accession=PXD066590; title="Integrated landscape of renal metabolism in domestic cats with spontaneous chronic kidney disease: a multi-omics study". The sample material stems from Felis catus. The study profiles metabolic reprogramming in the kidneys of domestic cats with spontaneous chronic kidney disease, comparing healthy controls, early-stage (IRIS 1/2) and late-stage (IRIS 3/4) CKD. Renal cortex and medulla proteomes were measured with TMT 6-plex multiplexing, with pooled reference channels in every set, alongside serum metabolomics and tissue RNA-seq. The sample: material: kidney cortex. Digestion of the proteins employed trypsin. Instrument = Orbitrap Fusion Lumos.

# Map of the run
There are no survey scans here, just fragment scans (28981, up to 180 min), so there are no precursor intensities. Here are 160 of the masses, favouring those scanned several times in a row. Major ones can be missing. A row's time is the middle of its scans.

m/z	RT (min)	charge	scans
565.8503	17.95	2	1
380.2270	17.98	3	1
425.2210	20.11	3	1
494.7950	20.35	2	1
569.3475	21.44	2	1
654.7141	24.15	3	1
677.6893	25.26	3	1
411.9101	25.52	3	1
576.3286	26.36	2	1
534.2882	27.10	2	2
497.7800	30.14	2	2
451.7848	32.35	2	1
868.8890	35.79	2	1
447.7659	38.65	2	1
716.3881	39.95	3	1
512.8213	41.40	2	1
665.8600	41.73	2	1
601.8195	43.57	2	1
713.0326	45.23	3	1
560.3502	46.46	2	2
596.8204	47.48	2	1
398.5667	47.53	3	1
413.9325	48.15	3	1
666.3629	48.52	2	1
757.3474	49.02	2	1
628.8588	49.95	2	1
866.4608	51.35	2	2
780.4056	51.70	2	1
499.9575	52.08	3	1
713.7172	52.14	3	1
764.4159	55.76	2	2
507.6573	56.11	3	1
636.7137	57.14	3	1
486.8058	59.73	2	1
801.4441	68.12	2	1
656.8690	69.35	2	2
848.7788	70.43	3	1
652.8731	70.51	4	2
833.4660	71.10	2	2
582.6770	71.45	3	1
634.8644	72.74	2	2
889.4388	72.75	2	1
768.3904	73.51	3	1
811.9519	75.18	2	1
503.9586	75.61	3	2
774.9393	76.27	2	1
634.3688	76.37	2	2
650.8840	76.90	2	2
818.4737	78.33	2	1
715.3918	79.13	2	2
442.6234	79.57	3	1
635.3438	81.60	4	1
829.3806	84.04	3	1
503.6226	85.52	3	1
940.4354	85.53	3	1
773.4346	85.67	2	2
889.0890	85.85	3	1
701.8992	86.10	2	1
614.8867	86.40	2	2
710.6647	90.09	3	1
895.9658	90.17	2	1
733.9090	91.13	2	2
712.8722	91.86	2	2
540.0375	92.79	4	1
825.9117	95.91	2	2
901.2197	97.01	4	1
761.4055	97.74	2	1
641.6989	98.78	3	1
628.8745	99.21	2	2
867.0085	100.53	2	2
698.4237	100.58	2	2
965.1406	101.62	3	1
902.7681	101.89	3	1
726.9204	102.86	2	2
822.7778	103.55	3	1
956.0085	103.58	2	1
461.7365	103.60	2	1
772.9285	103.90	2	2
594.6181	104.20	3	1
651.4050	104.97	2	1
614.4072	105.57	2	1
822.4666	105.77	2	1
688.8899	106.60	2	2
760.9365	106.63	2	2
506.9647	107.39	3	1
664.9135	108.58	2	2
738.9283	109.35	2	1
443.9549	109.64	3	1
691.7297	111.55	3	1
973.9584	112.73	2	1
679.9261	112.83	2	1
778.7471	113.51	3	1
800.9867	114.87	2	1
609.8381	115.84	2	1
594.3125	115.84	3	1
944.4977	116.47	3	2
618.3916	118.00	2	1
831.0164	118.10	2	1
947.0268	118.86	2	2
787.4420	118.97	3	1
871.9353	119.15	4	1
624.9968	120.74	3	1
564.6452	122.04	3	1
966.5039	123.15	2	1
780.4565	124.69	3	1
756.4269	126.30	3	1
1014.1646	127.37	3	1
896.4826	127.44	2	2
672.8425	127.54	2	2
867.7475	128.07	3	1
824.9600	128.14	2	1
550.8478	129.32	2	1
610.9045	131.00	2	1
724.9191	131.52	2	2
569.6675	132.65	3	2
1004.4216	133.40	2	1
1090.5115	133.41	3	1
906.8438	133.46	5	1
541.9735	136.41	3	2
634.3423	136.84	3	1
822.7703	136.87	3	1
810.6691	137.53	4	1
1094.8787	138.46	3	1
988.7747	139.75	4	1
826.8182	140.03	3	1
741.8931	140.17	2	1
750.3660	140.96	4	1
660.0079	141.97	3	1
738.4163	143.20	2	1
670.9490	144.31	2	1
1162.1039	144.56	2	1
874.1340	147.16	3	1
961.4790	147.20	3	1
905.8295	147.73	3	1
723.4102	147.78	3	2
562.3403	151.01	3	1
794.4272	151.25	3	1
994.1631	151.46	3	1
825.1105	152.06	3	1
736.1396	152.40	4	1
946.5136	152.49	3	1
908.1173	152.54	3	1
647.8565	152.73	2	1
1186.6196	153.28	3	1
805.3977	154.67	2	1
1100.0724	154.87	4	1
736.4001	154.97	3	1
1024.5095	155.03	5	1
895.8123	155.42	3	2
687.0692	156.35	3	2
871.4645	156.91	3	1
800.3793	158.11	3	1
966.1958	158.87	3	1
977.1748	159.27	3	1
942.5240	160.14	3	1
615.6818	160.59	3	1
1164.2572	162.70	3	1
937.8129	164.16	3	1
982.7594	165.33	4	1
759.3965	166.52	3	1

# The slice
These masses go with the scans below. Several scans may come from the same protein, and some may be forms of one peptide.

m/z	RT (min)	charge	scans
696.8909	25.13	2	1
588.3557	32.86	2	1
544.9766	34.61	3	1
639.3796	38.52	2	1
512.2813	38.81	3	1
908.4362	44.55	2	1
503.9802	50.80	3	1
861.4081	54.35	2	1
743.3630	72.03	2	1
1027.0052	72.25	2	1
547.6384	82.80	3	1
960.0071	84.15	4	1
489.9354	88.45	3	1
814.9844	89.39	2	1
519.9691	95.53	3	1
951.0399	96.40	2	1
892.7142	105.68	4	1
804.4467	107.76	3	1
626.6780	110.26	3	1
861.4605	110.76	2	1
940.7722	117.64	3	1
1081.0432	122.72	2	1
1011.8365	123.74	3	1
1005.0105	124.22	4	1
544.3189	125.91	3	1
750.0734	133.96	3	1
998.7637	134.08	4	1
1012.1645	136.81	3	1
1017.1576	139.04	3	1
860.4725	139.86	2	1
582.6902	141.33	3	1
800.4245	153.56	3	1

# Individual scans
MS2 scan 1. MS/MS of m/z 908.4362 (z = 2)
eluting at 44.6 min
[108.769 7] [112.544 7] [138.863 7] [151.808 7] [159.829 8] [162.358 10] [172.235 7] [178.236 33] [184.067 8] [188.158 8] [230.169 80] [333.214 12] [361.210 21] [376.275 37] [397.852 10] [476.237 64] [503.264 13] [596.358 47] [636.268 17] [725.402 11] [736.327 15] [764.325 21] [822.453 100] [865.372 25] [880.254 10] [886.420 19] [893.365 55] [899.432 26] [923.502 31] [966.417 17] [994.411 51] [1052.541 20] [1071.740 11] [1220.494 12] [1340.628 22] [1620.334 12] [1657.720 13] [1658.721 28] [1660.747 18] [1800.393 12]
Candidates: {"[TMT6plex]-MDC[Carbamidomethyl]QETPEGYK[TMT6plex]": "99%"}
Source protein: Calponin-homology (CH) domain-containing protein (FLNB, A0ABI7YC43)
Marked peaks: 230.169 -> cleaved tag, 333.214 -> a(1), 361.210 -> b(1), 376.275 -> y(1), 476.237 -> b(2), 596.358 -> y(3), 636.268 -> b(3), 725.402 -> y(4), 736.327 -> a(4), 764.325 -> b(4), 822.453 -> y(5), 865.372 -> a(5), 893.365 -> b(5), 899.432 -> precursor-H2O++, 923.502 -> y(6), 966.417 -> a(6), 994.411 -> b(6), 1052.541 -> y(7), 1340.628 -> y(9)

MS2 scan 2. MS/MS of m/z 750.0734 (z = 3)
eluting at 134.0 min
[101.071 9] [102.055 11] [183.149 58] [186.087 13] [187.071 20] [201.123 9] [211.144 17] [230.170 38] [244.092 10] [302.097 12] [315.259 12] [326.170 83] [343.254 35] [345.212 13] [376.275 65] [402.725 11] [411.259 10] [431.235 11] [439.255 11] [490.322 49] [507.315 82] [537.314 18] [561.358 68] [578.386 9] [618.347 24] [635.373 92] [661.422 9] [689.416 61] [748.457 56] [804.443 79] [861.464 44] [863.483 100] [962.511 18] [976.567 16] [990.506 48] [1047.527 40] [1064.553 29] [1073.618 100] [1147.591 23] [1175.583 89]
Candidates: {"[TMT6plex]-IFAQDGEGQPIDIQMK[TMT6plex]": "99%"}
Source protein: Calponin-homology (CH) domain-containing protein (FLNB, A0ABI7YC43)
Marked peaks: 101.071 -> Imm-Q, 102.055 -> Imm-E, 183.149 -> int. PI-CO, 186.087 -> int. GQ, 187.071 -> int. GE, 211.144 -> int. PI, 230.170 -> cleaved tag, 244.092 -> int. QD, 302.097 -> int. DGE, 315.259 -> a(1), 326.170 -> int. PID, 343.254 -> b(1), 376.275 -> y(1), 439.255 -> int. PIDI, 490.322 -> b(2), 507.315 -> y(2), 537.314 -> y(7)++, 561.358 -> b(3), 618.347 -> y(3)-NH3, 635.373 -> y(3), 661.422 -> a(4), 689.416 -> b(4), 748.457 -> y(4), 804.443 -> b(5), 861.464 -> b(6), 863.483 -> y(5), 962.511 -> a(7), 976.567 -> y(6), 990.506 -> b(7), 1047.527 -> b(8), 1073.618 -> y(7), 1147.591 -> a(9), 1175.583 -> b(9)

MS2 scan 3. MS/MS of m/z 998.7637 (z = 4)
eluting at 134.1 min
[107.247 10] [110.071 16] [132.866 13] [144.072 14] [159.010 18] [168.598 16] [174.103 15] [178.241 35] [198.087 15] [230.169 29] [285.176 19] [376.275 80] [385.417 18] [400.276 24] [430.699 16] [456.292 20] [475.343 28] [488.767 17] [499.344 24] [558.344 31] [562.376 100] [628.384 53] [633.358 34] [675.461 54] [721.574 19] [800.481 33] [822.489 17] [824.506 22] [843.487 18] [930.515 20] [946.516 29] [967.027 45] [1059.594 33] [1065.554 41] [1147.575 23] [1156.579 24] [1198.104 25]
Candidates: {"[TMT6plex]-GLVEPVNIVDNGDGTHTVTYTPSQEGPYM[Oxidation]ISVK[TMT6plex]": "90%"}
Source protein: Calponin-homology (CH) domain-containing protein (FLNB, A0ABI7YC43)
Marked peaks: 110.071 -> Imm-H, 230.169 -> cleaved tag, 376.275 -> y(1), 400.276 -> b(2), 475.343 -> y(2), 499.344 -> b(3), 562.376 -> y(3), 628.384 -> b(4), 675.461 -> y(4), 822.489 -> y(5), 824.506 -> b(6), 1065.554 -> b(19)-H2O++, 1147.575 -> b(20)-NH3++, 1198.104 -> b(21)-NH3++

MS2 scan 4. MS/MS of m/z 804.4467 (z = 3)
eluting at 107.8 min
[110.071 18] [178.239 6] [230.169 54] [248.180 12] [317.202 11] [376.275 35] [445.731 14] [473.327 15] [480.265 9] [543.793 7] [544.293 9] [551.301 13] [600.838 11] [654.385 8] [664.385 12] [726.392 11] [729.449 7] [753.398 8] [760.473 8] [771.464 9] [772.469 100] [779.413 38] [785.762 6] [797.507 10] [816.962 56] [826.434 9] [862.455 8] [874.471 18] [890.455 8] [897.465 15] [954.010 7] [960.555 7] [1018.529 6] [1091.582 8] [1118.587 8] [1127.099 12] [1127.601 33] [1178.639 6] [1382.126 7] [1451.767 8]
Candidates: {"[TMT6plex]-SYALN[Deamidated]GK[TMT6plex]EEAEAALEK[TMT6plex]": "99%"}
Source protein: Regulator of microtubule dynamics protein 3 (RMDN3, A0ABI7XJ25)
Marked peaks: 230.169 -> cleaved tag, 317.202 -> b(1), 376.275 -> y(1), 480.265 -> b(2), 551.301 -> b(3), 664.385 -> b(4), 726.392 -> b(9)++, 753.398 -> b(10)-NH3++, 760.473 -> y(5), 779.413 -> b(5), 816.962 -> y(11)++, 826.434 -> b(11)++, 874.471 -> y(12)++, 897.465 -> b(13)++, 954.010 -> b(14)++, 960.555 -> y(7), 1018.529 -> b(15)++, 1451.767 -> b(9)

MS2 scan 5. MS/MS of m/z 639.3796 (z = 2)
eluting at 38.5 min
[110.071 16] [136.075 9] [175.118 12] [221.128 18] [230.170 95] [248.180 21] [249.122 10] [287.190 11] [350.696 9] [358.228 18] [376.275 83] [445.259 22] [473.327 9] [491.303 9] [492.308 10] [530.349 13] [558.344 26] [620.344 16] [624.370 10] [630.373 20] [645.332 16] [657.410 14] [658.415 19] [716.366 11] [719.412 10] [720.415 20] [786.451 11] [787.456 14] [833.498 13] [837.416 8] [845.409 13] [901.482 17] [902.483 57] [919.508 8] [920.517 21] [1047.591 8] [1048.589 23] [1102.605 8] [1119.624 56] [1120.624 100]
Candidates: no confident match

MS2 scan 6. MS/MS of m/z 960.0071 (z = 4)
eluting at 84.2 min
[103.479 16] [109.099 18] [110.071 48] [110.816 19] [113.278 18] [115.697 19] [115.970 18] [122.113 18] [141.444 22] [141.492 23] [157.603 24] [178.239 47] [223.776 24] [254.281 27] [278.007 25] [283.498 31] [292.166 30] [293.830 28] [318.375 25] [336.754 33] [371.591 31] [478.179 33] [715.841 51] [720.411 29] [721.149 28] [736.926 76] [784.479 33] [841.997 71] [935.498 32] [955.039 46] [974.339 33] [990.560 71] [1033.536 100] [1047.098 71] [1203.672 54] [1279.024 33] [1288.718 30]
Candidates: {"[TMT6plex]-SQTVLENNK[TMT6plex]PLPEALQGQHMEPSEEQSK[TMT6plex] isolated at M+1": "90%"}
Source protein: Small ribosomal subunit protein mS23 (MRPS23, A0ABI7ZQP7)
Marked peaks: 110.071 -> Imm-H, 715.841 -> y(10)++, 720.411 -> y(4), 736.926 -> b(9)++, 841.997 -> b(11)++, 955.039 -> b(13)++, 990.560 -> b(14)++, 1033.536 -> y(7), 1047.098 -> b(15)++, 1203.672 -> b(18)++

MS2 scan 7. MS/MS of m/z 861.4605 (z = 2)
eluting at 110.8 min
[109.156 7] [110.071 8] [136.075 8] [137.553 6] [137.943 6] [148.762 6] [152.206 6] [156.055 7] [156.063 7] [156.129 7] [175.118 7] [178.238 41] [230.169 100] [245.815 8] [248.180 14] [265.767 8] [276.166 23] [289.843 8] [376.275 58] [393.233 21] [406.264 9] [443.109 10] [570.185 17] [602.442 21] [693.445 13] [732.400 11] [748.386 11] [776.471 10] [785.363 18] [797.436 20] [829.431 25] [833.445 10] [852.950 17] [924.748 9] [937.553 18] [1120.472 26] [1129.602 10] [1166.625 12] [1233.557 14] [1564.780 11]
Candidates: {"[TMT6plex]-YYNDYGDIIK[TMT6plex]": "99%"}
Source protein: Cohesin subunit SA (STAG1, A0ABI7Z6W6)
Marked peaks: 136.075 -> Imm-Y, 230.169 -> cleaved tag, 376.275 -> y(1), 393.233 -> b(1), 602.442 -> y(3), 785.363 -> b(4), 852.950 -> precursor-NH3++, 937.553 -> y(6), 1120.472 -> b(7), 1166.625 -> y(8), 1233.557 -> b(8)

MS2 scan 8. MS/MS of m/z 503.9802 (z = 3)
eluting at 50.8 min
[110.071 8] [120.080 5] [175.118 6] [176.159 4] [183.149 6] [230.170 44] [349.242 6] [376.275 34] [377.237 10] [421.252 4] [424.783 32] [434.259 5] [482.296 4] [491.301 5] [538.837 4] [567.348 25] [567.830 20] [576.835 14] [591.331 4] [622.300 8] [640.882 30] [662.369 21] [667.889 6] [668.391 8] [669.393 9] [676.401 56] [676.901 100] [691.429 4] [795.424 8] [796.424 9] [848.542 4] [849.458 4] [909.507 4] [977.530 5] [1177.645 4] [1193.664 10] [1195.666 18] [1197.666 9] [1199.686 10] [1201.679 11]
Candidates: {"[TMT6plex]-FGIDK[TMT6plex]DK[TMT6plex]": "99%"}
Source protein: SH3 domain-containing protein (CTTN, A0ABI8AHD7)
Marked peaks: 120.080 -> Imm-F, 230.170 -> cleaved tag, 349.242 -> a(1), 376.275 -> y(1), 377.237 -> b(1), 424.783 -> y(3)++, 434.259 -> b(2), 482.296 -> y(4)++, 491.301 -> y(2), 538.837 -> y(5)++, 567.348 -> y(6)++, 567.830 -> b(6)++, 662.369 -> b(4)

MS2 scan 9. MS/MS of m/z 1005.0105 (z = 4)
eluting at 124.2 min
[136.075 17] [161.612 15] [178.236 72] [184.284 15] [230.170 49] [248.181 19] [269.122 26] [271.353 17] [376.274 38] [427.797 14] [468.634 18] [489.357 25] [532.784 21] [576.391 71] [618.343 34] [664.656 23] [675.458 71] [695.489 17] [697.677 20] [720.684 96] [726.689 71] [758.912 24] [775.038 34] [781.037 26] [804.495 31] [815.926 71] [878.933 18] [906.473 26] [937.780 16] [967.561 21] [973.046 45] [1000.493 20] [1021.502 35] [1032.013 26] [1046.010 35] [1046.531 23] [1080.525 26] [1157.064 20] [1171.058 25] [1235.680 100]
Candidates: {"[TMT6plex]-AEITFDDHK[TMT6plex]N[Deamidated]GSC[Carbamidomethyl]GVSYIAQEPGNYEVSIK[TMT6plex]": "85%", "something unlisted": "15%"}
Source protein: Calponin-homology (CH) domain-containing protein (FLNB, A0ABI7YC43)
Marked peaks: 136.075 -> Imm-Y, 230.170 -> cleaved tag, 269.122 -> int. PGN, 376.274 -> y(1), 489.357 -> y(2), 576.391 -> y(3), 618.343 -> y(9)++, 664.656 -> b(14)+++, 675.458 -> y(4), 697.677 -> b(15)+++, 726.689 -> b(16)+++, 781.037 -> b(17)+++, 804.495 -> y(5), 815.926 -> b(10)++, 906.473 -> b(6), 967.561 -> y(6), 1000.493 -> precursor-H2O++++, 1021.502 -> b(7), 1046.010 -> b(15)++, 1080.525 -> b(16)-H2O++, 1157.064 -> y(19)-NH3++, 1171.058 -> b(17)++, 1235.680 -> y(9)

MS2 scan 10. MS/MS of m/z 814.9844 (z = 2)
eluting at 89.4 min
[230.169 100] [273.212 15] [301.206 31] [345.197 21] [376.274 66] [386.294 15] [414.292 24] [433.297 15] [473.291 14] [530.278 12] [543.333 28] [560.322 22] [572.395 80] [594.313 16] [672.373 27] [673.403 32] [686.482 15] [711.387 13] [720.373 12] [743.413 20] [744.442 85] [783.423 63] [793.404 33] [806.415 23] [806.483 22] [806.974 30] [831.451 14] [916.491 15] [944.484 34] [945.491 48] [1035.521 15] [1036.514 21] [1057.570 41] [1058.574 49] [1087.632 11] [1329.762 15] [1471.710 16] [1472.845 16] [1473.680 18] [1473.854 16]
Candidates: {"[TMT6plex]-ALEEASNLPVK[TMT6plex]": "99%"}
Source protein: Aminopeptidase (ENPEP, A0ABI7YXB6)
Marked peaks: 230.169 -> cleaved tag, 273.212 -> a(1), 301.206 -> b(1), 376.274 -> y(1), 386.294 -> a(2), 414.292 -> b(2), 543.333 -> b(3), 572.395 -> y(3), 672.373 -> b(4), 743.413 -> b(5), 916.491 -> a(7), 944.484 -> b(7), 1057.570 -> b(8), 1058.574 -> b(8) isotope

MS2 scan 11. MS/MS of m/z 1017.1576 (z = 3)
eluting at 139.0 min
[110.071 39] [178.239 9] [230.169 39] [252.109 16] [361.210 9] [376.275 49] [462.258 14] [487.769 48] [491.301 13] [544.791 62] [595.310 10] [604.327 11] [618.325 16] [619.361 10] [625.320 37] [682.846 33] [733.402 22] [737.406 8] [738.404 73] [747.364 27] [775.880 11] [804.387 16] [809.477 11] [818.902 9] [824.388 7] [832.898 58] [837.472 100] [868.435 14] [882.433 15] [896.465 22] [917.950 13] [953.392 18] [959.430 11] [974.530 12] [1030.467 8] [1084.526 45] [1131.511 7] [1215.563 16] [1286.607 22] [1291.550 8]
Candidates: {"[TMT6plex]-MTYLVHNFEEGGGVAMGMYNQDK[TMT6plex]": "99%"}
Source protein: Isocitrate dehydrogenase [NADP] (IDH1, A0ABI7YFB6)
Marked peaks: 110.071 -> Imm-H, 230.169 -> cleaved tag, 252.109 -> int. HN, 361.210 -> b(1), 376.275 -> y(1), 462.258 -> b(2), 487.769 -> b(6)++, 491.301 -> y(2), 544.791 -> b(7)++, 618.325 -> b(8)++, 619.361 -> y(3), 625.320 -> b(3), 682.846 -> b(9)++, 733.402 -> y(4), 738.404 -> b(4), 747.364 -> b(10)++, 775.880 -> b(11)++, 804.387 -> b(12)++, 809.477 -> a(5), 824.388 -> b(13)-NH3++, 832.898 -> b(13)++, 837.472 -> b(5), 882.433 -> b(14)++, 896.465 -> y(5), 917.950 -> b(15)++, 974.530 -> b(6), 1084.526 -> y(7), 1215.563 -> y(8), 1286.607 -> y(9)

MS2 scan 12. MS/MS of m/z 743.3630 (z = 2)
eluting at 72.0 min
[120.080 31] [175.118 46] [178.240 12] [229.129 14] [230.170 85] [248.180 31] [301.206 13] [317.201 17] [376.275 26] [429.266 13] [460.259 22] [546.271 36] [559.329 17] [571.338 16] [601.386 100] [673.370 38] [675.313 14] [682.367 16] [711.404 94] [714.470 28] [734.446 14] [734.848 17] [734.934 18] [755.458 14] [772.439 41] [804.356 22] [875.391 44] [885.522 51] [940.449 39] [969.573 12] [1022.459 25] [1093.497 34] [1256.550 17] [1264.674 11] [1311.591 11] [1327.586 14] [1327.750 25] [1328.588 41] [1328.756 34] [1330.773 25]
Candidates: {"[TMT6plex]-SNDEEAFAFAR": "99%"}
Source protein: Cystathionine beta-synthase (CBS, A0ABI7ZK01)
Marked peaks: 120.080 -> Imm-F, 175.118 -> y(1), 229.129 -> y(2)-NH3, 230.170 -> cleaved tag, 317.201 -> b(1), 546.271 -> b(3), 675.313 -> b(4), 682.367 -> y(6), 734.848 -> precursor-NH3++, 804.356 -> b(5), 875.391 -> b(6), 940.449 -> y(8), 1022.459 -> b(7), 1093.497 -> b(8), 1311.591 -> b(10)
Likely co-fragmented peptide: [TMT6plex]-TEVNVLPGAK[TMT6plex], 2+, precursor 743.46. Ions: 376.275 -> y(1), 460.259 -> b(2), 559.329 -> b(3), 601.386 -> y(4), 673.370 -> b(4), 714.470 -> y(5), 772.439 -> b(5), 885.522 -> b(6)

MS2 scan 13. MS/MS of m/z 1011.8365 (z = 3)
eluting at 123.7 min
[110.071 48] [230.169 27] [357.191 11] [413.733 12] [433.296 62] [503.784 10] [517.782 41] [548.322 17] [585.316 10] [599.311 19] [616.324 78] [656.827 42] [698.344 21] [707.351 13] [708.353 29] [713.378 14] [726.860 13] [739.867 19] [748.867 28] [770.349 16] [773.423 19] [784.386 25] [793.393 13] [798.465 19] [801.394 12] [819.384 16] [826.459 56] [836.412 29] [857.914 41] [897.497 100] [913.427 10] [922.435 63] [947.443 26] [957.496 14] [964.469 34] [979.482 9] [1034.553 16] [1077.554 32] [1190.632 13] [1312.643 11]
Candidates: {"[TMT6plex]-NASNPLAHYDTTAEEILQQC[Carbamidomethyl]DGK[TMT6plex]": "99%"}
Source protein: Cystathionine beta-synthase (CBS, A0ABI7ZK01)
Marked peaks: 110.071 -> Imm-H, 230.169 -> cleaved tag, 433.296 -> y(2), 517.782 -> b(8)++, 548.322 -> y(3), 599.311 -> b(9)++, 616.324 -> b(4), 656.827 -> b(10)++, 698.344 -> b(11)-H2O++, 707.351 -> b(11)++, 708.353 -> y(4), 713.378 -> b(5), 748.867 -> b(12)-H2O++, 784.386 -> b(13)-H2O++, 793.393 -> b(13)++, 798.465 -> a(6), 819.384 -> y(5)-NH3, 826.459 -> b(6), 836.412 -> y(5), 857.914 -> b(14)++, 897.497 -> b(7), 913.427 -> b(15)-H2O++, 922.435 -> b(15)++, 947.443 -> y(6)-NH3, 964.469 -> y(6), 1034.553 -> b(8), 1077.554 -> y(7), 1190.632 -> y(8), 1312.643 -> b(10)

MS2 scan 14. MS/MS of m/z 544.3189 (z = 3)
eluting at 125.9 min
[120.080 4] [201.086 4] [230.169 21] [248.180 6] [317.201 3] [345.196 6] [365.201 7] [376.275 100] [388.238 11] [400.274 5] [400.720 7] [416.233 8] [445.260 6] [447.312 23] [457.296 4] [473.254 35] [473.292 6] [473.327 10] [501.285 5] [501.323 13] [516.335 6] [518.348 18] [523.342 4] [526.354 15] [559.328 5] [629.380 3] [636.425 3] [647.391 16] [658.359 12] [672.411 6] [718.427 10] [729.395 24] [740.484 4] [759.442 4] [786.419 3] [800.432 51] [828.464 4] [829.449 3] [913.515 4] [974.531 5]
Candidates: {"[TMT6plex]-EADLAALAEAAK[TMT6plex]": "99%"}
Source protein: Large ribosomal subunit protein uL11m (MRPL11, A0ABI8AS11)
Marked peaks: 201.086 -> int. AE, 230.169 -> cleaved tag, 376.275 -> y(1), 447.312 -> y(2), 501.323 -> y(3)-NH3, 518.348 -> y(3), 629.380 -> y(4)-H2O, 647.391 -> y(4), 658.359 -> b(4), 718.427 -> y(5), 729.395 -> b(5), 800.432 -> b(6), 913.515 -> b(7)

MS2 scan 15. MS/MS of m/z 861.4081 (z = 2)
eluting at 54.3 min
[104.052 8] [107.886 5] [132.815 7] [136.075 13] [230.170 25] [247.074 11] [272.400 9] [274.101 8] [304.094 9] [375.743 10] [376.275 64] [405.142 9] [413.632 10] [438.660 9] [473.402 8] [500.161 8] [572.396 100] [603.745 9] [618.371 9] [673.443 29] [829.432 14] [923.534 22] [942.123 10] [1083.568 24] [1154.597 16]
Candidates: {"MDGTYAC[Carbamidomethyl]SYTPVK[TMT6plex]": "99%"}
Source protein: Calponin-homology (CH) domain-containing protein (FLNB, A0ABI7YC43)
Marked peaks: 104.052 -> Imm-M, 136.075 -> Imm-Y, 230.170 -> cleaved tag, 247.074 -> b(2), 274.101 -> int. DGT, 304.094 -> b(3), 376.275 -> y(1), 405.142 -> b(4), 572.396 -> y(3), 673.443 -> y(4), 923.534 -> y(6), 1083.568 -> y(7), 1154.597 -> y(8)

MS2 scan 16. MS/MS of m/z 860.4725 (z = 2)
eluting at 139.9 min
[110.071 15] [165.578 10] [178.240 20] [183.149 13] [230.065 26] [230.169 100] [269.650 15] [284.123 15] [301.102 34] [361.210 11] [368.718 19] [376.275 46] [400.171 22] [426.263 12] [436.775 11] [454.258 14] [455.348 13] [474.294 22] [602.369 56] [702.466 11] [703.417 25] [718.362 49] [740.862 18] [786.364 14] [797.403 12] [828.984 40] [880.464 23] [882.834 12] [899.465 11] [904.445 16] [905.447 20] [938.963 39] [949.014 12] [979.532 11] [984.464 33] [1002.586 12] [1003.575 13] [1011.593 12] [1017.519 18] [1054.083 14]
Candidates: {"[TMT6plex]-MLEDWITPEK[TMT6plex]": "99%"}
Source protein: Aminopeptidase (ENPEP, A0ABI7YXB6)
Marked peaks: 230.169 -> cleaved tag, 361.210 -> b(1), 376.275 -> y(1), 474.294 -> b(2), 602.369 -> y(3), 703.417 -> y(4), 718.362 -> b(4), 904.445 -> b(5), 1002.586 -> y(6), 1017.519 -> b(6)

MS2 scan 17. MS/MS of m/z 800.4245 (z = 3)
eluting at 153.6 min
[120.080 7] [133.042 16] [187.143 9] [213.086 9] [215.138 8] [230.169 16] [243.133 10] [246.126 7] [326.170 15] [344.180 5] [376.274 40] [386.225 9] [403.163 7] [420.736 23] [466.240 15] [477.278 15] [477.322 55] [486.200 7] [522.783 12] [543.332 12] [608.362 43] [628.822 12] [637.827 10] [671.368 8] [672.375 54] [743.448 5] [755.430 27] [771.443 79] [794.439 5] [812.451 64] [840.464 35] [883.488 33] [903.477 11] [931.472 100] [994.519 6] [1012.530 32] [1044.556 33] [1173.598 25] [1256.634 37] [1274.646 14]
Candidates: {"[TMT6plex]-ALEEVC[Carbamidomethyl]IETIEAGFMTK[TMT6plex]": "99%"}
Source protein: Isocitrate dehydrogenase [NADP] (IDH1, A0ABI7YFB6)
Marked peaks: 120.080 -> Imm-F, 133.042 -> Imm-C(cam), 187.143 -> int. TI-CO, 215.138 -> int. TI, 230.169 -> cleaved tag, 243.133 -> int. LE, 326.170 -> int. IET-H2O, 344.180 -> int. IET, 376.274 -> y(1), 403.163 -> int. C[Carbamidomethyl]IE, 477.322 -> y(2), 543.332 -> b(3), 608.362 -> y(3), 672.375 -> b(4), 743.448 -> a(5), 755.430 -> y(4), 771.443 -> b(5), 794.439 -> y(5)-H2O, 812.451 -> y(5), 883.488 -> y(6), 903.477 -> a(6), 931.472 -> b(6), 994.519 -> y(7)-H2O, 1012.530 -> y(7), 1044.556 -> b(7), 1173.598 -> b(8), 1256.634 -> b(9)-H2O, 1274.646 -> b(9)

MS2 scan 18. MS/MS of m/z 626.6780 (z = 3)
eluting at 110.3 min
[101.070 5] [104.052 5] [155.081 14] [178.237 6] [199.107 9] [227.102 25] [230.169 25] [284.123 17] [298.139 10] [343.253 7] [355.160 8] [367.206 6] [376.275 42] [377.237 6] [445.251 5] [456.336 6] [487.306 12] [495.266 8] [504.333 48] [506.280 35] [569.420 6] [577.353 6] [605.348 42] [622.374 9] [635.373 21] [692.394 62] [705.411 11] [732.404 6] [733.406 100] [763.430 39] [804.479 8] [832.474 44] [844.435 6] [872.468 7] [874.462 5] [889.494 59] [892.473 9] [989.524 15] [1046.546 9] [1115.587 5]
Candidates: {"[TMT6plex]-FEVQVGPEAGMQK[TMT6plex]": "99%"}
Source protein: Calponin-homology (CH) domain-containing protein (FLNB, A0ABI7YC43)
Marked peaks: 101.070 -> Imm-Q, 104.052 -> Imm-M, 155.081 -> int. GP, 199.107 -> int. PE-CO, 227.102 -> int. PE, 230.169 -> cleaved tag, 284.123 -> int. GPE, 298.139 -> int. PEA, 355.160 -> int. GPEA, 376.275 -> y(1), 377.237 -> b(1), 487.306 -> y(2)-NH3, 495.266 -> y(7)++, 504.333 -> y(2), 506.280 -> b(2), 577.353 -> a(3), 605.348 -> b(3), 635.373 -> y(3), 692.394 -> y(4), 705.411 -> a(4), 733.406 -> b(4), 763.430 -> y(5), 804.479 -> a(5), 832.474 -> b(5), 872.468 -> b(6)-NH3, 874.462 -> y(6)-H2O, 889.494 -> b(6), 892.473 -> y(6), 989.524 -> y(7), 1046.546 -> y(8), 1115.587 -> b(8)

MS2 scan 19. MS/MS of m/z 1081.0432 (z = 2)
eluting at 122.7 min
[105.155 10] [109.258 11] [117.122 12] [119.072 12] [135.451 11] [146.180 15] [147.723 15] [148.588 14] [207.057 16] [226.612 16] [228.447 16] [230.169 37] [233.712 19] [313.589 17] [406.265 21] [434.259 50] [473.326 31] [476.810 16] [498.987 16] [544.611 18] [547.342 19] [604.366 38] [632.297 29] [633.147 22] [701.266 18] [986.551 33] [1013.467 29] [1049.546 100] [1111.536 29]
Candidates: {"[TMT6plex]-TALFYHSGGSSGYESVLR isolated at M+1": "45%", "[TMT6plex]-GFIGPGIDVPAPDM[Oxidation]STGER": "20%", "something unlisted": "35%"}
Source protein: Kinesin motor domain-containing protein (KIF26A, A0ABI7X1U7), if the peptide is right
Marked peaks (top candidate): 230.169 -> cleaved tag, 1049.546 -> b(7), 1111.536 -> y(11)

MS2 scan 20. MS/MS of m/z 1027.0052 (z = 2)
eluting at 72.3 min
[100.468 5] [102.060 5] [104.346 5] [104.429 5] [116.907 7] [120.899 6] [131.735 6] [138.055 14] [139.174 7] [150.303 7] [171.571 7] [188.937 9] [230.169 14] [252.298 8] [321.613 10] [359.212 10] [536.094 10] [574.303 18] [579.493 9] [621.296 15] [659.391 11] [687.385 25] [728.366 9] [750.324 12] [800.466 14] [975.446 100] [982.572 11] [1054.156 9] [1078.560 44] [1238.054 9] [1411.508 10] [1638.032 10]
Candidates: {"[TMT6plex]-ETNLLYDPQESASSNR": "90%"}
Source protein: Aminopeptidase (ENPEP, A0ABI7YXB6)
Marked peaks: 230.169 -> cleaved tag, 359.212 -> b(1), 574.303 -> b(3), 621.296 -> y(6), 659.391 -> a(4), 687.385 -> b(4), 800.466 -> b(5), 975.446 -> y(9), 1078.560 -> b(7)

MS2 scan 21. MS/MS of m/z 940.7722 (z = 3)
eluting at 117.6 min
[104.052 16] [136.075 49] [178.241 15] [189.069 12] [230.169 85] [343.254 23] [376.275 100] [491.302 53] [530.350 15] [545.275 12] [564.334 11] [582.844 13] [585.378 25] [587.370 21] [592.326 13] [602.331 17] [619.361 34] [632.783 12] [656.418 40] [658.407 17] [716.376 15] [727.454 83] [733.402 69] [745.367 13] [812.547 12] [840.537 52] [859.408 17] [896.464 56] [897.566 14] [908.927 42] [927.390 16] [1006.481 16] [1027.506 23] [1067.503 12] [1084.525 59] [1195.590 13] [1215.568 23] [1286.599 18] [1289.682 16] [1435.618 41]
Relative to scan 11, the neutral mass is about 229.16 Da lighter. Recurring here: that scan's y(1), y(2), y(3), y(4), y(5), y(7), y(8) and y(9). Moved by the same mass, divided by the ion's charge: scan 11's b(6) to 745.367, b(10)++ to 632.783.
Candidates: {"MTYLVHNFEEGGGVAMGMYNQDK[TMT6plex]": "99%"}
Source protein: Isocitrate dehydrogenase [NADP] (IDH1, A0ABI7YFB6)
Marked peaks: 104.052 -> Imm-M, 136.075 -> Imm-Y, 189.069 -> int. MG, 230.169 -> cleaved tag, 376.275 -> y(1), 491.302 -> y(2), 602.331 -> y(3)-NH3, 619.361 -> y(3), 632.783 -> b(10)++, 716.376 -> y(4)-NH3, 733.402 -> y(4), 745.367 -> b(6), 859.408 -> b(7), 896.464 -> y(5), 1006.481 -> b(8), 1027.506 -> y(6), 1067.503 -> y(7)-NH3, 1084.525 -> y(7), 1215.568 -> y(8), 1286.599 -> y(9), 1435.618 -> b(13)

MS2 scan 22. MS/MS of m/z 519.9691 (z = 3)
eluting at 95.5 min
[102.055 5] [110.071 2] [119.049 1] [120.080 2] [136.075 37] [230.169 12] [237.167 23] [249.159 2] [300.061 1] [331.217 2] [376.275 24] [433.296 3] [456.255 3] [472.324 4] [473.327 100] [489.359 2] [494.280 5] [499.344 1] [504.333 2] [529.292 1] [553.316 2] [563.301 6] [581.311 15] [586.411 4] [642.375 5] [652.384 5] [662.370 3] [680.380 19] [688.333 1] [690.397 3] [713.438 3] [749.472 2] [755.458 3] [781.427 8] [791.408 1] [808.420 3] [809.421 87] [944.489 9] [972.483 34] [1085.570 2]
Candidates: {"[TMT6plex]-TYSVEYLPK[TMT6plex]": "99%"}
Source protein: Calponin-homology (CH) domain-containing protein (FLNB, A0ABI7YC43)
Marked peaks: 102.055 -> Imm-E, 136.075 -> Imm-Y, 230.169 -> cleaved tag, 237.167 -> y(2)++, 331.217 -> b(1), 376.275 -> y(1), 473.327 -> y(2), 494.280 -> b(2), 553.316 -> a(3), 563.301 -> b(3)-H2O, 581.311 -> b(3), 586.411 -> y(3), 652.384 -> a(4), 662.370 -> b(4)-H2O, 680.380 -> b(4), 749.472 -> y(4), 781.427 -> a(5), 791.408 -> b(5)-H2O, 809.421 -> b(5), 944.489 -> a(6), 972.483 -> b(6), 1085.570 -> b(7)

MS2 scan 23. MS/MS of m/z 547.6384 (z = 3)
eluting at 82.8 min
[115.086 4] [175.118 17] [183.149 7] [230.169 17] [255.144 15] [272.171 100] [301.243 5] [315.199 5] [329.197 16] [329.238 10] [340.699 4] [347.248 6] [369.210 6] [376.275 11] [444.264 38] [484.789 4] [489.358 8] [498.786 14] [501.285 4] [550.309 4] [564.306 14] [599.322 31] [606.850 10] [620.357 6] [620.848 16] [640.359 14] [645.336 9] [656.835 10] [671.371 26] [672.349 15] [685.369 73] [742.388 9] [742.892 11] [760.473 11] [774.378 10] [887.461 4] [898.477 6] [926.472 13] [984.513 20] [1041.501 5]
Candidates: {"[TMT6plex]-VN[Deamidated]GRPLEMIEPR": "99%"}
Source protein: Small ribosomal subunit protein uS9 (RPS16, A0ABI7X3J0)
Marked peaks: 175.118 -> y(1), 230.169 -> cleaved tag, 255.144 -> y(2)-NH3, 272.171 -> y(2), 301.243 -> a(1), 329.197 -> b(4)++, 329.238 -> b(1), 369.210 -> b(5)-NH3++, 444.264 -> b(2), 498.786 -> b(7)++, 501.285 -> b(3), 564.306 -> b(8)++, 599.322 -> y(10)++, 620.848 -> b(9)++, 640.359 -> b(4)-NH3, 645.336 -> y(5), 656.835 -> y(11)++, 685.369 -> b(10)++, 774.378 -> y(6), 887.461 -> y(7), 984.513 -> y(8)

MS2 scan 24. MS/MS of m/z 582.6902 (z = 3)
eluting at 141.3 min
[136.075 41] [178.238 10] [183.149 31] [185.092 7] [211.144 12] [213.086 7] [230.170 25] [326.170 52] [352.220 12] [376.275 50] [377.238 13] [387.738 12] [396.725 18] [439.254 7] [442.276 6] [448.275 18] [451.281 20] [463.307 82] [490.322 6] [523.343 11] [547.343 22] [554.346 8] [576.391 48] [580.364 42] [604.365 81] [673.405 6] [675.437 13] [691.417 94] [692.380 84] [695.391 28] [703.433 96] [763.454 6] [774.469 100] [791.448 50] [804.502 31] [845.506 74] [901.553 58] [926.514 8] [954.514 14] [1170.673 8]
Candidates: {"[TMT6plex]-FAVGVAAPLDLSK[TMT6plex]": "99%"}
Source protein: Calponin-homology (CH) domain-containing protein (FLNB, A0ABI7YC43)
Marked peaks: 183.149 -> int. PL-CO, 211.144 -> int. PL, 230.170 -> cleaved tag, 326.170 -> int. PLD, 376.275 -> y(1), 377.238 -> b(1), 439.254 -> int. PLDL, 442.276 -> y(6)-H2O++, 448.275 -> b(2), 451.281 -> y(6)++, 463.307 -> y(2), 547.343 -> b(3), 576.391 -> y(3), 604.365 -> b(4), 673.405 -> y(4)-H2O, 675.437 -> a(5), 691.417 -> y(4), 703.433 -> b(5), 774.469 -> b(6), 804.502 -> y(5), 845.506 -> b(7), 901.553 -> y(6), 1170.673 -> b(10)

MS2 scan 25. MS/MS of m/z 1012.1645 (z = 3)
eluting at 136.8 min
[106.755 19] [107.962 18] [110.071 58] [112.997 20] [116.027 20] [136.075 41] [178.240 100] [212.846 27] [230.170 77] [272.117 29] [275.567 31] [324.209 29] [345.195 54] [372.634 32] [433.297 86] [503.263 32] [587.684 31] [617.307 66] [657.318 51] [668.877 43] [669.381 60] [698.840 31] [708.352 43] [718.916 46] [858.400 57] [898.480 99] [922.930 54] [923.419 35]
Relative to scan 13, the neutral mass is about 0.98 Da heavier. The peaks in common include that scan's y(2) and y(4). Moved by the same mass, divided by the ion's charge: scan 13's b(4) to 617.307, b(7) to 898.480, b(10)++ to 657.318, b(14)++ to 858.400, b(15)++ to 922.930.
Candidates: {"[TMT6plex]-N[Deamidated]ASNPLAHYDTTAEEILQQC[Carbamidomethyl]DGK[TMT6plex]": "90%"}
Source protein: Cystathionine beta-synthase (CBS, A0ABI7ZK01)
Marked peaks: 110.071 -> Imm-H, 136.075 -> Imm-Y, 230.170 -> cleaved tag, 345.195 -> b(1), 433.297 -> y(2), 503.263 -> b(3), 617.307 -> b(4), 657.318 -> b(10)++, 698.840 -> b(11)-H2O++, 708.352 -> y(4), 858.400 -> b(14)++, 898.480 -> b(7), 922.930 -> b(15)++

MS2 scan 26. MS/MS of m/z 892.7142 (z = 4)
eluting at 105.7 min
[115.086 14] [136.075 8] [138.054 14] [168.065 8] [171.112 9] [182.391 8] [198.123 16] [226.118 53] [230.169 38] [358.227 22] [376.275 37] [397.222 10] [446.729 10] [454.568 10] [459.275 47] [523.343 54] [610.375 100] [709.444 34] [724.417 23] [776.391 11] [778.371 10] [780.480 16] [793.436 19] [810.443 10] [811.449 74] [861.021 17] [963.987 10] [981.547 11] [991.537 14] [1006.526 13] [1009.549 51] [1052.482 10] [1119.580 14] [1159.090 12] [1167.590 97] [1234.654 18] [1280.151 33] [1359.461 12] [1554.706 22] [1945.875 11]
Candidates: {"[TMT6plex]-QTPPASPTPQPAEERPPSSPVYEDAVSFK[TMT6plex]": "90%"}
Source protein: SH3 domain-containing protein (CTTN, A0ABI8AHD7)
Marked peaks: 136.075 -> Imm-Y, 171.112 -> int. AV, 198.123 -> int. PQ-CO, 226.118 -> int. PQ, 230.169 -> cleaved tag, 358.227 -> b(1), 376.275 -> y(1), 459.275 -> b(2), 523.343 -> y(2), 610.375 -> y(3), 709.444 -> y(4), 724.417 -> b(5), 780.480 -> y(5), 793.436 -> b(6)-H2O, 811.449 -> b(6), 991.537 -> b(8)-H2O, 1009.549 -> b(8), 1167.590 -> y(19)++, 1234.654 -> b(10), 1280.151 -> y(21)++

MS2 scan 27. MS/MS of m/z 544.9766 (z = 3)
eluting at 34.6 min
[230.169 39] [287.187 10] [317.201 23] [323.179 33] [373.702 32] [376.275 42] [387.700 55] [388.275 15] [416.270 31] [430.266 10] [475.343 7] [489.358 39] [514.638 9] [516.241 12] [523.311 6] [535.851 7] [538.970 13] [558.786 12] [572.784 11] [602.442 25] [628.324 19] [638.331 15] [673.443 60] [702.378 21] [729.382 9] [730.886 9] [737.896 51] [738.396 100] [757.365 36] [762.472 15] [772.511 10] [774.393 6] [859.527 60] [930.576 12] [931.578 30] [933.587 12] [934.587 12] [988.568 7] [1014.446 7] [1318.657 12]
Candidates: {"[TMT6plex]-SGRDEPC[Carbamidomethyl]LLK[TMT6plex]": "99%"}
Source protein: Calponin-homology (CH) domain-containing protein (FLNB, A0ABI7YC43)
Marked peaks: 230.169 -> cleaved tag, 317.201 -> b(1), 323.179 -> b(4)++, 376.275 -> y(1), 387.700 -> b(5)++, 430.266 -> y(5)++, 489.358 -> y(2), 516.241 -> b(7)++, 538.970 -> precursor-H2O+++, 572.784 -> b(8)++, 602.442 -> y(3), 628.324 -> b(4)-NH3, 757.365 -> b(5)-NH3, 762.472 -> y(4), 774.393 -> b(5), 859.527 -> y(5), 988.568 -> y(6), 1014.446 -> b(7)-NH3

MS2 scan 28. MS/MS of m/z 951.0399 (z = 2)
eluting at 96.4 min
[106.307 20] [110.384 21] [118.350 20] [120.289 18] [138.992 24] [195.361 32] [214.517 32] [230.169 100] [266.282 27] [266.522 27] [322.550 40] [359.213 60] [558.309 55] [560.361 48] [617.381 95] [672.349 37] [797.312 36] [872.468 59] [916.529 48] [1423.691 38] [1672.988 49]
Candidates: {"[TMT6plex]-EAGAGGLSIAVEGPSK[TMT6plex]": "90%"}
Source protein: Calponin-homology (CH) domain-containing protein (FLNB, A0ABI7YC43)
Marked peaks: 230.169 -> cleaved tag, 359.213 -> b(1), 558.309 -> b(4), 560.361 -> y(3), 617.381 -> y(4), 672.349 -> b(6), 872.468 -> b(8), 916.529 -> y(7)

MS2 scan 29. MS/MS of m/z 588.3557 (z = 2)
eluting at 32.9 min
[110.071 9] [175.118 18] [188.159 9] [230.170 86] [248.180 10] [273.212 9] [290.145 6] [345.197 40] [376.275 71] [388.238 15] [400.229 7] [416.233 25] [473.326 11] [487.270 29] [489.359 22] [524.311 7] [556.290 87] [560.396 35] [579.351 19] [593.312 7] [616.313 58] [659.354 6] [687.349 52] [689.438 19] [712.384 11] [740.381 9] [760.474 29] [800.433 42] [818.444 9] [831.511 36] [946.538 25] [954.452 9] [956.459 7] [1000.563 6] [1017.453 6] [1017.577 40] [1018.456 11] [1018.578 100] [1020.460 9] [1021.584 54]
Candidates: {"[TMT6plex]-DAAEAIK[TMT6plex]": "99%"}
Source protein: Isocitrate dehydrogenase [NADP] (IDH1, A0ABI7YFB6)
Marked peaks: 230.170 -> cleaved tag, 345.197 -> b(1), 376.275 -> y(1), 388.238 -> a(2), 416.233 -> b(2), 487.270 -> b(3), 489.359 -> y(2), 560.396 -> y(3), 579.351 -> precursor-H2O++, 616.313 -> b(4), 659.354 -> a(5), 687.349 -> b(5), 689.438 -> y(4), 760.474 -> y(5), 800.433 -> b(6), 831.511 -> y(6)

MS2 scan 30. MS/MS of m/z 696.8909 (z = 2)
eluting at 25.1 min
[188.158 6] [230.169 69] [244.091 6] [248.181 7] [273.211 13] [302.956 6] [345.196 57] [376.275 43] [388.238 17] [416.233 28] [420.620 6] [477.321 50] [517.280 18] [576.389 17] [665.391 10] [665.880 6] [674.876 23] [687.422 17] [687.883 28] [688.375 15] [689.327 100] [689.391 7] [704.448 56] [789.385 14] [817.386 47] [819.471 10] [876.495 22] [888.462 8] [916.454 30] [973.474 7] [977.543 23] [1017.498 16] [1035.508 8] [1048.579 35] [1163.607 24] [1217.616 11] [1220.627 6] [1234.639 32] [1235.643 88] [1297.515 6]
Candidates: {"[TMT6plex]-DATGDQVTK[TMT6plex]": "99%"}
Source protein: Isocitrate dehydrogenase [NADP] (IDH1, A0ABI7YFB6)
Marked peaks: 230.169 -> cleaved tag, 244.091 -> int. DQ, 345.196 -> b(1), 376.275 -> y(1), 388.238 -> a(2), 416.233 -> b(2), 477.321 -> y(2), 517.280 -> b(3), 576.389 -> y(3), 687.422 -> y(4)-NH3, 687.883 -> precursor-H2O++, 688.375 -> precursor-NH3++, 689.327 -> b(5), 704.448 -> y(4), 817.386 -> b(6), 819.471 -> y(5), 876.495 -> y(6), 888.462 -> a(7), 916.454 -> b(7), 977.543 -> y(7), 1017.498 -> b(8), 1048.579 -> y(8)

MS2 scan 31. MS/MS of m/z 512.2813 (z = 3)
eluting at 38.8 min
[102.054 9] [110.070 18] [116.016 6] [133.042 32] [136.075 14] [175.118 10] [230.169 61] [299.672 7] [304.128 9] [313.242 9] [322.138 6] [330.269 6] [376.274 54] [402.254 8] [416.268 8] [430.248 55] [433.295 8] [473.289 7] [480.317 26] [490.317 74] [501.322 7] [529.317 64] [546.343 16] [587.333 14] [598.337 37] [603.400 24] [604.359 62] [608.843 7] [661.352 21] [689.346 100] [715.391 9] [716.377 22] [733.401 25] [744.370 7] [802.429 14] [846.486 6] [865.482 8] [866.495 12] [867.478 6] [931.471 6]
Candidates: {"[TMT6plex]-AEVC[Carbamidomethyl]IENNK[TMT6plex]": "99%"}
Source protein: Calponin-homology (CH) domain-containing protein (FLNB, A0ABI7YC43)
Marked peaks: 102.054 -> Imm-E, 133.042 -> Imm-C(cam), 230.169 -> cleaved tag, 376.274 -> y(1), 402.254 -> a(2), 430.248 -> b(2), 473.289 -> y(2)-NH3, 490.317 -> y(2), 501.322 -> a(3), 529.317 -> b(3), 587.333 -> y(3)-NH3, 604.359 -> y(3), 661.352 -> a(4), 689.346 -> b(4), 715.391 -> y(4)-H2O, 716.377 -> y(4)-NH3, 733.401 -> y(4), 802.429 -> b(5), 846.486 -> y(5), 931.471 -> b(6)

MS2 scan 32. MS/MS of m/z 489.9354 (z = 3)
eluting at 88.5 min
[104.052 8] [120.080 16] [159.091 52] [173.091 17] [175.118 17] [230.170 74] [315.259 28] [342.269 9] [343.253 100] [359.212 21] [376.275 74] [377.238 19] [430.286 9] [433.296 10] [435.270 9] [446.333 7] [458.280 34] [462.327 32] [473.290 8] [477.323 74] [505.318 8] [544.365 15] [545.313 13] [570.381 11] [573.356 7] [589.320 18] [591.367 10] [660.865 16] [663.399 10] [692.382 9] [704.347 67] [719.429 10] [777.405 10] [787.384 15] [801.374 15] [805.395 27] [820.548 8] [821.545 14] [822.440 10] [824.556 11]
Candidates: {"[TMT6plex]-EVMDTWTK[TMT6plex]": "99%"}
Source protein: Aminopeptidase (ENPEP, A0ABI7YXB6)
Marked peaks: 104.052 -> Imm-M, 159.091 -> Imm-W, 230.170 -> cleaved tag, 359.212 -> b(1), 376.275 -> y(1), 430.286 -> a(2), 458.280 -> b(2), 477.323 -> y(2), 589.320 -> b(3), 663.399 -> y(3), 704.347 -> b(4), 777.405 -> a(5), 787.384 -> b(5)-H2O, 805.395 -> b(5)

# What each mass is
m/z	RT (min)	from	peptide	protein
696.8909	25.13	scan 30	[TMT6plex]-DATGDQVTK[TMT6plex]	IDH1
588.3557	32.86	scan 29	[TMT6plex]-DAAEAIK[TMT6plex]	IDH1
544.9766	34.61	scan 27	[TMT6plex]-SGRDEPC[Carbamidomethyl]LLK[TMT6plex]	FLNB
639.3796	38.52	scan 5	unknown	-
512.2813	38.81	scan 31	[TMT6plex]-AEVC[Carbamidomethyl]IENNK[TMT6plex]	FLNB
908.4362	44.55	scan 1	[TMT6plex]-MDC[Carbamidomethyl]QETPEGYK[TMT6plex]	FLNB
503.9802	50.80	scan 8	[TMT6plex]-FGIDK[TMT6plex]DK[TMT6plex]	CTTN
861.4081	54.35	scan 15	MDGTYAC[Carbamidomethyl]SYTPVK[TMT6plex]	FLNB
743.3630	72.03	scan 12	[TMT6plex]-SNDEEAFAFAR	CBS
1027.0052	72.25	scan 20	[TMT6plex]-ETNLLYDPQESASSNR	ENPEP
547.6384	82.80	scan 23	[TMT6plex]-VN[Deamidated]GRPLEMIEPR	RPS16
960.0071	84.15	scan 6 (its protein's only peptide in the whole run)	[TMT6plex]-SQTVLENNK[TMT6plex]PLPEALQGQHMEPSEEQSK[TMT6plex] isolated at M+1	MRPS23 (rests on one peptide)
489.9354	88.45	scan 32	[TMT6plex]-EVMDTWTK[TMT6plex]	ENPEP
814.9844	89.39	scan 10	[TMT6plex]-ALEEASNLPVK[TMT6plex]	ENPEP
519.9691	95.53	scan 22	[TMT6plex]-TYSVEYLPK[TMT6plex]	FLNB
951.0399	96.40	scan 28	[TMT6plex]-EAGAGGLSIAVEGPSK[TMT6plex]	FLNB
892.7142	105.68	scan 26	[TMT6plex]-QTPPASPTPQPAEERPPSSPVYEDAVSFK[TMT6plex]	CTTN
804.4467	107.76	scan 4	[TMT6plex]-SYALN[Deamidated]GK[TMT6plex]EEAEAALEK[TMT6plex]	RMDN3
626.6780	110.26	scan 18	[TMT6plex]-FEVQVGPEAGMQK[TMT6plex]	FLNB
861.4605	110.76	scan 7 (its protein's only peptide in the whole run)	[TMT6plex]-YYNDYGDIIK[TMT6plex]	STAG1 (rests on one peptide)
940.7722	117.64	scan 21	MTYLVHNFEEGGGVAMGMYNQDK[TMT6plex]	IDH1
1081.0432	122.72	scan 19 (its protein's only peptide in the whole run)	[TMT6plex]-TALFYHSGGSSGYESVLR isolated at M+1 (only a guess)	KIF26A, if the peptide is right (rests on one peptide)
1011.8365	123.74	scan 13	[TMT6plex]-NASNPLAHYDTTAEEILQQC[Carbamidomethyl]DGK[TMT6plex]	CBS
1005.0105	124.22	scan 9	[TMT6plex]-AEITFDDHK[TMT6plex]N[Deamidated]GSC[Carbamidomethyl]GVSYIAQEPGNYEVSIK[TMT6plex]	FLNB
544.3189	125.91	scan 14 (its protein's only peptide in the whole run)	[TMT6plex]-EADLAALAEAAK[TMT6plex]	MRPL11 (rests on one peptide)
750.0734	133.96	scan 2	[TMT6plex]-IFAQDGEGQPIDIQMK[TMT6plex]	FLNB
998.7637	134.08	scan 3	[TMT6plex]-GLVEPVNIVDNGDGTHTVTYTPSQEGPYM[Oxidation]ISVK[TMT6plex]	FLNB
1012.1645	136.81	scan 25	[TMT6plex]-N[Deamidated]ASNPLAHYDTTAEEILQQC[Carbamidomethyl]DGK[TMT6plex]	CBS
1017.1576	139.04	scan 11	[TMT6plex]-MTYLVHNFEEGGGVAMGMYNQDK[TMT6plex]	IDH1
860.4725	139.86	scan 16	[TMT6plex]-MLEDWITPEK[TMT6plex]	ENPEP
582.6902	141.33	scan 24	[TMT6plex]-FAVGVAAPLDLSK[TMT6plex]	FLNB
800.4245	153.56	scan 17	[TMT6plex]-ALEEVC[Carbamidomethyl]IETIEAGFMTK[TMT6plex]	IDH1

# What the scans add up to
- Scans 1, 2, 3, 9, 15, 18, 22, 24, 27, 28 and 31: 11 peptides of Calponin-homology (CH) domain-containing protein (FLNB, A0ABI7YC43). These scans cover residues 314-322, 539-551, 682-697, 700-712, 934-946, 1178-1186, 1495-1527, 1977-1986, 2251-2296 and 2460-2470 of its 2633 residues.
- Scans 8 and 26: 2 peptides of SH3 domain-containing protein (CTTN, A0ABI8AHD7). These scans cover residues 199-205 and 363-391 of its 770 residues.
- Scans 10, 16, 20 and 32: 4 peptides of Aminopeptidase (ENPEP, A0ABI7YXB6). These scans cover residues 364-379, 483-492 and 517-535 of its 952 residues.
- Scans 11, 17, 21, 29 and 30: 4 peptides of Isocitrate dehydrogenase [NADP] (IDH1, A0ABI7YFB6). These scans cover residues 50-65, 165-187 and 369-385 of its 425 residues.
- Scans 12, 13 and 25: 2 peptides of Cystathionine beta-synthase (CBS, A0ABI7ZK01). These scans cover residues 464-486 and 565-575 of its 830 residues.